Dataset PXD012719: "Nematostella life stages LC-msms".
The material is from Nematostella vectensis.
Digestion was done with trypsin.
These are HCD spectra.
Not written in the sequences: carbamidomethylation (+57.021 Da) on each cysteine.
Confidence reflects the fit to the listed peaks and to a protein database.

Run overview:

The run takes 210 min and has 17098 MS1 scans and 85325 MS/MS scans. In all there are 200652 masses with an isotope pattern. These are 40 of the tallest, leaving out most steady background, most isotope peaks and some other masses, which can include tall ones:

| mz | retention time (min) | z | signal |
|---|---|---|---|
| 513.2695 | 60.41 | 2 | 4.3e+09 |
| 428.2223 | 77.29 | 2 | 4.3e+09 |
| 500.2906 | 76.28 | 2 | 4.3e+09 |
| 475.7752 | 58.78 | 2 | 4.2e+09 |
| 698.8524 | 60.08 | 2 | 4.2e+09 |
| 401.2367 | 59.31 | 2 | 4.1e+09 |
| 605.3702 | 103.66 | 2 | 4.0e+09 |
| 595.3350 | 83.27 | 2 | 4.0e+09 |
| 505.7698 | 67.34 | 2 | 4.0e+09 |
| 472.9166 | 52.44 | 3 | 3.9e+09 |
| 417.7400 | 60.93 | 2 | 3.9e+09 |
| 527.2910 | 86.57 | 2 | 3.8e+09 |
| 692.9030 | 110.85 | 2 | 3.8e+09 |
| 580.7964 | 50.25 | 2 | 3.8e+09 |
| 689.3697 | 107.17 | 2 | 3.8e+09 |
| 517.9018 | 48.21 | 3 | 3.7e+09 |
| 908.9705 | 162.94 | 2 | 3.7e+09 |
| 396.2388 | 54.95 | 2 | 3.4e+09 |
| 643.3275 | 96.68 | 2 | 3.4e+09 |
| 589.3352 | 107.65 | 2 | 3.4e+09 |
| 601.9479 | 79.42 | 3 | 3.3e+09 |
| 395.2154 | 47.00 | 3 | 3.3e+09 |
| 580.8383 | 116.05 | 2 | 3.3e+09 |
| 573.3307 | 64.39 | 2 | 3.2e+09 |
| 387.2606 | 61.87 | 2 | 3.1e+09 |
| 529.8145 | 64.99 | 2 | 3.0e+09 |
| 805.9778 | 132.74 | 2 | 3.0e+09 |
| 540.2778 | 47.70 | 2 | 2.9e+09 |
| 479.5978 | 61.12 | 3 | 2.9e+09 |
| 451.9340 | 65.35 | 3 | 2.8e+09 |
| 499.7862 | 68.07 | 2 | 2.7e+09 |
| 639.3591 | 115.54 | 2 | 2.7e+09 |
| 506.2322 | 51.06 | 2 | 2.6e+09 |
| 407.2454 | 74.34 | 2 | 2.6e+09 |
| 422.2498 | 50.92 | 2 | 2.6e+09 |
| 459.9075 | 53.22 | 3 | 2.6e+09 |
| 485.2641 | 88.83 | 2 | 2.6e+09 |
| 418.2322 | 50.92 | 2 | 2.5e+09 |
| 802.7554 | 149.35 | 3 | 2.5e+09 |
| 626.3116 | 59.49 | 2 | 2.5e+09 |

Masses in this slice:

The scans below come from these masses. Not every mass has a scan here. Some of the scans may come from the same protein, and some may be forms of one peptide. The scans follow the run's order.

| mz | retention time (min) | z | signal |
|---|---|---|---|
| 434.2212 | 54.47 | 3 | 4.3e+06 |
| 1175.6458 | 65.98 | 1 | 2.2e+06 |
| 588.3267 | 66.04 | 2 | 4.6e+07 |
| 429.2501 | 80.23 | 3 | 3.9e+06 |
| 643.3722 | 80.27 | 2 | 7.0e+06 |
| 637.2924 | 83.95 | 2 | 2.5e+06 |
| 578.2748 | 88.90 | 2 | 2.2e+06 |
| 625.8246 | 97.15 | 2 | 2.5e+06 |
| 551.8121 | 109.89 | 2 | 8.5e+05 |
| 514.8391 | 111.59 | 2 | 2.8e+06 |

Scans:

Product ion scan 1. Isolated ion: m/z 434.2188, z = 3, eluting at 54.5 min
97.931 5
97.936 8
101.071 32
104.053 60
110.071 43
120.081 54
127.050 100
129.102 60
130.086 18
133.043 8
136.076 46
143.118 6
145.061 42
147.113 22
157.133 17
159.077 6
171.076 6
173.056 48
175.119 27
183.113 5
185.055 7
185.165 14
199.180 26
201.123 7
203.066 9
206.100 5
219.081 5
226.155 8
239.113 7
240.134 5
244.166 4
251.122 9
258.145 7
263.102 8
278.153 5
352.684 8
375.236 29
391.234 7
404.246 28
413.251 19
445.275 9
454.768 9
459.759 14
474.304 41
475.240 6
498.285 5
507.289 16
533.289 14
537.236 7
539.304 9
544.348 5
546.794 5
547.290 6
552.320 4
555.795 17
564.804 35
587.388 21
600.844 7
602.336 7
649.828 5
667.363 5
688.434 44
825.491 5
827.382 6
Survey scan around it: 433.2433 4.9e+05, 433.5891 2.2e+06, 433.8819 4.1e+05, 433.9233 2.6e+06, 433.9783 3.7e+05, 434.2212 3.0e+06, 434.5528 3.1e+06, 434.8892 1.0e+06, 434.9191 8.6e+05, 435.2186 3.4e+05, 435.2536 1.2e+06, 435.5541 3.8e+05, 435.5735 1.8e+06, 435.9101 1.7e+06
Matches: {"GDDSTHTIVSLR": 0.90}
Interpreted peaks:
97.931 5 ?
97.936 8 ?
101.071 32 ?
104.053 60 ?
110.071 43 imm. H
120.081 54 ?
127.050 100 ?
129.102 60 ?
130.086 18 ?
133.043 8 ?
136.076 46 ?
143.118 6 ?
145.061 42 a2
147.113 22 ?
157.133 17 ?
159.077 6 ?
171.076 6 ?
173.056 48 b2
175.119 27 y1
183.113 5 ?
185.055 7 ?
185.165 14 ?
199.180 26 ?
201.123 7 ?
203.066 9 ?
206.100 5 ?
219.081 5 ?
226.155 8 ?
239.113 7 ?
240.134 5 ?
244.166 4 ?
251.122 9 ?
258.145 7 ?
263.102 8 ?
278.153 5 ?
352.684 8 ?
375.236 29 y3
391.234 7 ?
404.246 28 y7-H2O^2
413.251 19 y7^2
445.275 9 ?
454.768 9 y8-H2O^2
459.759 14 ?
474.304 41 y4
475.240 6 ?
498.285 5 y9-H2O^2
507.289 16 y9^2
533.289 14 ?
537.236 7 ?
539.304 9 ?
544.348 5 ?
546.794 5 ?
547.290 6 ?
552.320 4 ?
555.795 17 y10-H2O^2
564.804 35 y10^2
587.388 21 y5
600.844 7 ?
602.336 7 ?
649.828 5 ?
667.363 5 ?
688.434 44 y6
825.491 5 y7
827.382 6 ?

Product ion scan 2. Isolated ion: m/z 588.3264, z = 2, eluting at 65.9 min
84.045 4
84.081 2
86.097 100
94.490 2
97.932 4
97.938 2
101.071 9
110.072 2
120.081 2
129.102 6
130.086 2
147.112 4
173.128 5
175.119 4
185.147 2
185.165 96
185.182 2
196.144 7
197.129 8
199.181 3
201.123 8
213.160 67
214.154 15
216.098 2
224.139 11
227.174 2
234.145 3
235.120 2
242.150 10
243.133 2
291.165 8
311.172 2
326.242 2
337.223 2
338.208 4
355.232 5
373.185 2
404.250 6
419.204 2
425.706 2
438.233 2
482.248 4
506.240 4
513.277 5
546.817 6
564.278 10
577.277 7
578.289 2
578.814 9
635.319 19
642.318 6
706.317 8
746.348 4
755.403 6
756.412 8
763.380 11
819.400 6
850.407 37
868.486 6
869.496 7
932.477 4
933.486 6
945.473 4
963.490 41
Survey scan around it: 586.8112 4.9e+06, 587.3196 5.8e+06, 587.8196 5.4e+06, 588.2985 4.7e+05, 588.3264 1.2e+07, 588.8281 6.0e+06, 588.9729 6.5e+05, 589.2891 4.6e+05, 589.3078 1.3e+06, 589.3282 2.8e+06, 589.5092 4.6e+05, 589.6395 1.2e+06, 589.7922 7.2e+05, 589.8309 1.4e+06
Matches: {"LVLSQACLGSK": 0.99}
Interpreted peaks:
84.045 4 imm. Q-NH3
84.081 2 imm. K-NH3
86.097 100 imm. L/I
94.490 2 ?
97.932 4 ?
97.938 2 ?
101.071 9 imm. Q
110.072 2 ?
120.081 2 ?
129.102 6 y1-H2O
130.086 2 y1-NH3
147.112 4 y1
173.128 5 int(LS-CO)
175.119 4 ?
185.147 2 ?
185.165 96 a2
185.182 2 ?
196.144 7 ?
197.129 8 ?
199.181 3 ?
201.123 8 int(LS)
213.160 67 b2
214.154 15 ?
216.098 2 int(SQ)
224.139 11 ?
227.174 2 ?
234.145 3 y2
235.120 2 ?
242.150 10 ?
243.133 2 ?
291.165 8 y3
311.172 2 ?
326.242 2 b3
337.223 2 ?
338.208 4 ?
355.232 5 ?
373.185 2 y7-H2O^2
404.250 6 y4
419.204 2 ?
425.706 2 y8^2
438.233 2 ?
482.248 4 y9^2
506.240 4 ?
513.277 5 ?
546.817 6 ?
564.278 10 y5
577.277 7 ?
578.289 2 ?
578.814 9 ?
635.319 19 y6
642.318 6 ?
706.317 8 ?
746.348 4 y7-NH3
755.403 6 ?
756.412 8 ?
763.380 11 y7
819.400 6 ?
850.407 37 y8
868.486 6 ?
869.496 7 ?
932.477 4 ?
933.486 6 ?
945.473 4 y9-H2O
963.490 41 y9

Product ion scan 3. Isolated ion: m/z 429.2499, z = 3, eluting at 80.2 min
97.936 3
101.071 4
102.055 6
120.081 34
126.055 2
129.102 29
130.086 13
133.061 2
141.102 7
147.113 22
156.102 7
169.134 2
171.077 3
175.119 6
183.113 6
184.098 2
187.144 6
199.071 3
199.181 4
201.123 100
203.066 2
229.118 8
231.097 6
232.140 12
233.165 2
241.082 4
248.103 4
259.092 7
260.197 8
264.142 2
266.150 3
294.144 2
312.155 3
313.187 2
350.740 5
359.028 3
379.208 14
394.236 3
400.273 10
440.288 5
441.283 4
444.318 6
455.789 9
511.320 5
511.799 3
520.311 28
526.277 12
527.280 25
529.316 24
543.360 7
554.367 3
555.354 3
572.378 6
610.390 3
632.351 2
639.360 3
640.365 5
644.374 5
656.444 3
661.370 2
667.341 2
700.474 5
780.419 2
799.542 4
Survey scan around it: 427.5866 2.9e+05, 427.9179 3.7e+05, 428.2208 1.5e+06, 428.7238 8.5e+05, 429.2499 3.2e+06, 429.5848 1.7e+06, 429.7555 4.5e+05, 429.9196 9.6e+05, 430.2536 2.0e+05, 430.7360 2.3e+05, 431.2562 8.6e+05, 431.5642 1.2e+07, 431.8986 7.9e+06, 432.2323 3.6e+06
Matches: {"DIEEVKQALLK": 0.99}
Interpreted peaks:
97.936 3 ?
101.071 4 imm. Q
102.055 6 imm. E
120.081 34 ?
126.055 2 ?
129.102 29 y1-H2O
130.086 13 y1-NH3
133.061 2 ?
141.102 7 ?
147.113 22 y1
156.102 7 ?
169.134 2 ?
171.077 3 ?
175.119 6 ?
183.113 6 ?
184.098 2 ?
187.144 6 y3^2
199.071 3 ?
199.181 4 ?
201.123 100 a2
203.066 2 ?
229.118 8 b2
231.097 6 int(EE-CO)
232.140 12 ?
233.165 2 ?
241.082 4 int(EE-H2O)
248.103 4 ?
259.092 7 int(EE)
260.197 8 y2
264.142 2 ?
266.150 3 ?
294.144 2 ?
312.155 3 ?
313.187 2 int(QAL)
350.740 5 y6^2
359.028 3 ?
379.208 14 ?
394.236 3 ?
400.273 10 y7^2
440.288 5 ?
441.283 4 int(KQAL)
444.318 6 y4
455.789 9 y8-H2O^2
511.320 5 ?
511.799 3 ?
520.311 28 y9-H2O^2
526.277 12 ?
527.280 25 ?
529.316 24 y9^2
543.360 7 ?
554.367 3 ?
555.354 3 y5-NH3
572.378 6 y5
610.390 3 ?
632.351 2 ?
639.360 3 ?
640.365 5 ?
644.374 5 ?
656.444 3 ?
661.370 2 ?
667.341 2 ?
700.474 5 y6
780.419 2 ?
799.542 4 y7

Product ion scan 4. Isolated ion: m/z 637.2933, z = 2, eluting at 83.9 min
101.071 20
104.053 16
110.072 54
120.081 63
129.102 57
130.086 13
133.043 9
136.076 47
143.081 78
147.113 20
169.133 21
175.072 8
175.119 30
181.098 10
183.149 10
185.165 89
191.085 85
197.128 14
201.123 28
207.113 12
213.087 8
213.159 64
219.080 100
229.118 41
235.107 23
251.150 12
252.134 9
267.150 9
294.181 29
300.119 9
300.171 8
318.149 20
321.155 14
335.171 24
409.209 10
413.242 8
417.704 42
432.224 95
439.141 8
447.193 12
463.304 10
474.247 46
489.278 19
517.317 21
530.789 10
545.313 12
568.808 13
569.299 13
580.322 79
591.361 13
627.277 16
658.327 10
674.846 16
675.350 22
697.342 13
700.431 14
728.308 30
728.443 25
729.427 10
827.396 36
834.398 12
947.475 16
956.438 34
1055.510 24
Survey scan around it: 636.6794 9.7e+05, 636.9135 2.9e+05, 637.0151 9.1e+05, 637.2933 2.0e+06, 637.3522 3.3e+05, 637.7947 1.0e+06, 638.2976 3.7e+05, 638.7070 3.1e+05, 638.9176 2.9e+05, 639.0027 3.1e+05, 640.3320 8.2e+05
Matches: {"SMVEVTSMDFK": 0.99}
Interpreted peaks:
101.071 20 ?
104.053 16 imm. M
110.072 54 ?
120.081 63 imm. F
129.102 57 y1-H2O
130.086 13 y1-NH3
133.043 9 ?
136.076 47 ?
143.081 78 ?
147.113 20 y1
169.133 21 ?
175.072 8 ?
175.119 30 ?
181.098 10 ?
183.149 10 ?
185.165 89 ?
191.085 85 a2
197.128 14 ?
201.123 28 ?
207.113 12 ?
213.087 8 ?
213.159 64 ?
219.080 100 b2
229.118 41 ?
235.107 23 ?
251.150 12 ?
252.134 9 ?
267.150 9 ?
294.181 29 y2
300.119 9 ?
300.171 8 ?
318.149 20 b3
321.155 14 ?
335.171 24 ?
409.209 10 y3
413.242 8 ?
417.704 42 ?
432.224 95 ?
439.141 8 ?
447.193 12 b4
463.304 10 ?
474.247 46 ?
489.278 19 ?
517.317 21 ?
530.789 10 ?
545.313 12 ?
568.808 13 ?
569.299 13 ?
580.322 79 ?
591.361 13 ?
627.277 16 y5
658.327 10 ?
674.846 16 ?
675.350 22 ?
697.342 13 ?
700.431 14 ?
728.308 30 ?
728.443 25 ?
729.427 10 ?
827.396 36 y7
834.398 12 ?
947.475 16 ?
956.438 34 y8
1055.510 24 y9

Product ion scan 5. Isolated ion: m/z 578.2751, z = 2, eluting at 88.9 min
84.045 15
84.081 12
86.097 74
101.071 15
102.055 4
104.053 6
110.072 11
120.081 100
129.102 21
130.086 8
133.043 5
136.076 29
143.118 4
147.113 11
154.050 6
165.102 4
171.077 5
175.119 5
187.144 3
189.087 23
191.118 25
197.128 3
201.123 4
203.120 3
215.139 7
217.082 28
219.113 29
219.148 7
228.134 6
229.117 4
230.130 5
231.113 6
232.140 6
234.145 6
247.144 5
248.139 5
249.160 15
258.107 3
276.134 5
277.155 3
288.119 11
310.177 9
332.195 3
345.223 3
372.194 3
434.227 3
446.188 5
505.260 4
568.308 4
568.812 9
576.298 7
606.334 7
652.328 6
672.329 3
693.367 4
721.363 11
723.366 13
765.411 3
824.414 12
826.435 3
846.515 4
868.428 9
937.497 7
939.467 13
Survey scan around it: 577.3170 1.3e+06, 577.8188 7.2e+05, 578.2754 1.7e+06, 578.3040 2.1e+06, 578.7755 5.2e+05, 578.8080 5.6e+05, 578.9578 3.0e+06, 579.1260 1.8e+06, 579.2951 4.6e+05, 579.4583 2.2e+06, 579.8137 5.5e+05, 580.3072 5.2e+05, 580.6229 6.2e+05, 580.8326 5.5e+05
Matches: {"SEAFDNFLGR": 0.99}
Interpreted peaks:
84.045 15 imm. E-H2O
84.081 12 ?
86.097 74 imm. L/I
101.071 15 ?
102.055 4 imm. E
104.053 6 ?
110.072 11 ?
120.081 100 imm. F
129.102 21 ?
130.086 8 ?
133.043 5 ?
136.076 29 ?
143.118 4 ?
147.113 11 ?
154.050 6 ?
165.102 4 ?
171.077 5 ?
175.119 5 y1
187.144 3 ?
189.087 23 a2
191.118 25 ?
197.128 3 ?
201.123 4 ?
203.120 3 ?
215.139 7 ?
217.082 28 b2
219.113 29 ?
219.148 7 ?
228.134 6 ?
229.117 4 ?
230.130 5 ?
231.113 6 ?
232.140 6 y2
234.145 6 ?
247.144 5 ?
248.139 5 ?
249.160 15 ?
258.107 3 ?
276.134 5 ?
277.155 3 ?
288.119 11 b3
310.177 9 ?
332.195 3 ?
345.223 3 y3
372.194 3 ?
434.227 3 ?
446.188 5 ?
505.260 4 ?
568.308 4 ?
568.812 9 ?
576.298 7 ?
606.334 7 y5
652.328 6 ?
672.329 3 ?
693.367 4 ?
721.363 11 y6
723.366 13 ?
765.411 3 ?
824.414 12 ?
826.435 3 ?
846.515 4 ?
868.428 9 y7
937.497 7 ?
939.467 13 y8
Likely interfering peptide: FALTFAAAESK/2 at m/z 578.31, with y1 = 147.113, b2 = 219.113, y2 = 234.145, b3 = 332.195, y4 = 434.227, y5 = 505.260, y6 = 576.298, y7 = 723.366, y8 = 824.414, y9 = 937.497

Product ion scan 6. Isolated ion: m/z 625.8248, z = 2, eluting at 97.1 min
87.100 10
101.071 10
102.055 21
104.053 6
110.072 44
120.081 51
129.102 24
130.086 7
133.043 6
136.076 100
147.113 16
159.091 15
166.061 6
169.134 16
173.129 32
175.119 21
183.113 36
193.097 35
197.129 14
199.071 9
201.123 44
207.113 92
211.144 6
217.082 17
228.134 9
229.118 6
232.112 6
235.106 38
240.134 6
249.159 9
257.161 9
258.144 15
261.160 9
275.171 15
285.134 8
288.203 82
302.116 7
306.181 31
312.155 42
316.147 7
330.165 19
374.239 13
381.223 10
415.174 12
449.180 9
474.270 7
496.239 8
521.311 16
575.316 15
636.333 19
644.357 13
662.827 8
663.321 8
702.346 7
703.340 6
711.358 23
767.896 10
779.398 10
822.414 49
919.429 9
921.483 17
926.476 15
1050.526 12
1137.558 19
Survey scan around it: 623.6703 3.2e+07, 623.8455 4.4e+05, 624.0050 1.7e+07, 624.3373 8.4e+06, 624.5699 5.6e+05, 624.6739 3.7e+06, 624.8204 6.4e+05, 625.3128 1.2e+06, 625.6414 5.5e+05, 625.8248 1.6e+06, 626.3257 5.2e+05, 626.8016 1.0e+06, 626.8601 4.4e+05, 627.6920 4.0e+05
Matches: {"ISEVWDFVQK": 0.99}
Interpreted peaks:
87.100 10 ?
101.071 10 imm. Q
102.055 21 imm. E
104.053 6 ?
110.072 44 ?
120.081 51 imm. F
129.102 24 y1-H2O
130.086 7 y1-NH3
133.043 6 ?
136.076 100 ?
147.113 16 y1
159.091 15 imm. W
166.061 6 ?
169.134 16 ?
173.129 32 a2
175.119 21 ?
183.113 36 b2-H2O
193.097 35 ?
197.129 14 ?
199.071 9 ?
201.123 44 b2
207.113 92 ?
211.144 6 ?
217.082 17 ?
228.134 9 ?
229.118 6 ?
232.112 6 ?
235.106 38 ?
240.134 6 ?
249.159 9 ?
257.161 9 y2-H2O
258.144 15 y2-NH3
261.160 9 ?
275.171 15 y2
285.134 8 ?
288.203 82 ?
302.116 7 ?
306.181 31 ?
312.155 42 b3-H2O
316.147 7 ?
330.165 19 b3
374.239 13 y3
381.223 10 ?
415.174 12 ?
449.180 9 int(WDF)
474.270 7 ?
496.239 8 ?
521.311 16 y4
575.316 15 ?
636.333 19 y5
644.357 13 ?
662.827 8 ?
663.321 8 ?
702.346 7 ?
703.340 6 ?
711.358 23 ?
767.896 10 ?
779.398 10 ?
822.414 49 y6
919.429 9 ?
921.483 17 y7
926.476 15 ?
1050.526 12 y8
1137.558 19 y9

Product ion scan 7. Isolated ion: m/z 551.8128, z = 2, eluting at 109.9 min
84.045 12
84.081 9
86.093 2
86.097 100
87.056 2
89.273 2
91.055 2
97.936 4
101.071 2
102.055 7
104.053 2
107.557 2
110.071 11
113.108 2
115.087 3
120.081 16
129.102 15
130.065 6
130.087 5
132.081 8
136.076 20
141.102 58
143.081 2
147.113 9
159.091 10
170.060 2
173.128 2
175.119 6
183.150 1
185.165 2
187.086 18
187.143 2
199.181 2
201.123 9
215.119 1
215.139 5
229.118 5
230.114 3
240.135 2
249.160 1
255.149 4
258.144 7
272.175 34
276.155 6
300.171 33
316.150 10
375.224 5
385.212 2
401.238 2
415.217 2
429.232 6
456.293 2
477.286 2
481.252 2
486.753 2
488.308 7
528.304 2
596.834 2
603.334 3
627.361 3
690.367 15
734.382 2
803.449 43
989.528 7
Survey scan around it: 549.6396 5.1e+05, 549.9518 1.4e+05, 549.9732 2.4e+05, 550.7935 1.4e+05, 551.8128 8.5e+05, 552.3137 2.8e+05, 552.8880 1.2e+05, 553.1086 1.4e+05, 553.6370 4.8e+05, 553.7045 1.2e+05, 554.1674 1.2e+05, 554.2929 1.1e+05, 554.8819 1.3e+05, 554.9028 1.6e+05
Matches: {"LWLSDLVEK": 0.99}
Interpreted peaks:
84.045 12 imm. E-H2O
84.081 9 imm. K-NH3
86.093 2 ?
86.097 100 imm. L/I
87.056 2 ?
89.273 2 ?
91.055 2 ?
97.936 4 ?
101.071 2 ?
102.055 7 imm. E
104.053 2 ?
107.557 2 ?
110.071 11 ?
113.108 2 ?
115.087 3 ?
120.081 16 ?
129.102 15 y1-H2O
130.065 6 ?
130.087 5 y1-NH3
132.081 8 ?
136.076 20 ?
141.102 58 ?
143.081 2 ?
147.113 9 y1
159.091 10 imm. W
170.060 2 ?
173.128 2 int(LS-CO)
175.119 6 ?
183.150 1 ?
185.165 2 ?
187.086 18 ?
187.143 2 ?
199.181 2 ?
201.123 9 int(LS)
215.119 1 ?
215.139 5 ?
229.118 5 int(DL)
230.114 3 ?
240.135 2 ?
249.160 1 ?
255.149 4 ?
258.144 7 y2-H2O
272.175 34 a2
276.155 6 y2
300.171 33 b2
316.150 10 int(LSD)
375.224 5 y3
385.212 2 ?
401.238 2 ?
415.217 2 int(SDLV)
429.232 6 int(LSDL)
456.293 2 ?
477.286 2 ?
481.252 2 ?
486.753 2 y8-NH3^2
488.308 7 y4
528.304 2 ?
596.834 2 ?
603.334 3 y5
627.361 3 ?
690.367 15 y6
734.382 2 ?
803.449 43 y7
989.528 7 y8

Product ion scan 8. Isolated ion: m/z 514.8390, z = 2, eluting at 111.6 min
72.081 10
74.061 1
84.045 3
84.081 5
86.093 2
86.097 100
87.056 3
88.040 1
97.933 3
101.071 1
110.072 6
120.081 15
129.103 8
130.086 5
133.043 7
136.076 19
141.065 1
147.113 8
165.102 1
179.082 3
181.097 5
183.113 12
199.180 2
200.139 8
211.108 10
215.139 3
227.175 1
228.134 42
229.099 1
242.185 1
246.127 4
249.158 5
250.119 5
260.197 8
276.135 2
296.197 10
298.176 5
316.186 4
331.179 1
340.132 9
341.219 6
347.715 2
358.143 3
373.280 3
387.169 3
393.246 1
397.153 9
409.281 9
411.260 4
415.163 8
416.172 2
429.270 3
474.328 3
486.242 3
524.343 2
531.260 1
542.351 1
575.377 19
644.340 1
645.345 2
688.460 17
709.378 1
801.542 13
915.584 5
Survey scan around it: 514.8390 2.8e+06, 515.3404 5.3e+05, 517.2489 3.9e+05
Matches: {"LNLLTTILK": 0.99}
Interpreted peaks:
72.081 10 ?
74.061 1 imm. T
84.045 3 ?
84.081 5 imm. K-NH3
86.093 2 ?
86.097 100 imm. L/I
87.056 3 imm. N
88.040 1 ?
97.933 3 ?
101.071 1 ?
110.072 6 ?
120.081 15 ?
129.103 8 y1-H2O
130.086 5 y1-NH3
133.043 7 ?
136.076 19 ?
141.065 1 ?
147.113 8 y1
165.102 1 ?
179.082 3 ?
181.097 5 ?
183.113 12 ?
199.180 2 int(LL-CO)
200.139 8 a2
211.108 10 b2-NH3
215.139 3 int(LT)
227.175 1 int(LL)
228.134 42 b2
229.099 1 ?
242.185 1 y2-H2O
246.127 4 ?
249.158 5 ?
250.119 5 ?
260.197 8 y2
276.135 2 ?
296.197 10 ?
298.176 5 int(LTT-H2O)
316.186 4 int(LTT)
331.179 1 ?
340.132 9 ?
341.219 6 b3
347.715 2 ?
358.143 3 ?
373.280 3 y3
387.169 3 ?
393.246 1 ?
397.153 9 ?
409.281 9 ?
411.260 4 ?
415.163 8 ?
416.172 2 ?
429.270 3 int(LLTT)
474.328 3 y4
486.242 3 ?
524.343 2 ?
531.260 1 ?
542.351 1 ?
575.377 19 y5
644.340 1 ?
645.345 2 ?
688.460 17 y6
709.378 1 ?
801.542 13 y7
915.584 5 y8

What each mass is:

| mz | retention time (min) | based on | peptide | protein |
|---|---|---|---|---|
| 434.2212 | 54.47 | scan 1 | GDDSTHTIVSLR | Nucleophosmin (A7RZK8) |
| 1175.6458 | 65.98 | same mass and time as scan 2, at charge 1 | LVLSQACLGSK | Nucleophosmin (A7RZK8) |
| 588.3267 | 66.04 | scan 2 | LVLSQACLGSK | Nucleophosmin (A7RZK8) |
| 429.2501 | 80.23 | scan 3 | DIEEVKQALLK | Nucleophosmin (A7RZK8) |
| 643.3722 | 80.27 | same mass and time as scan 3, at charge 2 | DIEEVKQALLK | Nucleophosmin (A7RZK8) |
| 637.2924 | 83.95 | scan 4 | SMVEVTSMDFK | Nucleophosmin (A7RZK8) |
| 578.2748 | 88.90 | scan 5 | SEAFDNFLGR | Dehydrogenase E1 component domain-containing protein (A7T4U0) |
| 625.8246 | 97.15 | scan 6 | ISEVWDFVQK | Nucleophosmin (A7RZK8) |
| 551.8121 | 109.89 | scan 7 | LWLSDLVEK | Dehydrogenase E1 component domain-containing protein (A7T4U0) |
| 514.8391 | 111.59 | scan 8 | LNLLTTILK | Dehydrogenase E1 component domain-containing protein (A7T4U0) |

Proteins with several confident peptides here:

- Scans 1, 2, 3, 4 and 6: 5 peptides of Nucleophosmin (NEMVEDRAFT_v1g241784, A7RZK8). These scans cover residues 41-51, 56-78, 313-323 and 350-359 of its 362 residues.
- Scans 5, 7 and 8: 3 peptides of Dehydrogenase E1 component domain-containing protein (NEMVEDRAFT_v1g145936, A7T4U0). These scans cover residues 40-48, 69-78 and 123-131 of its 351 residues.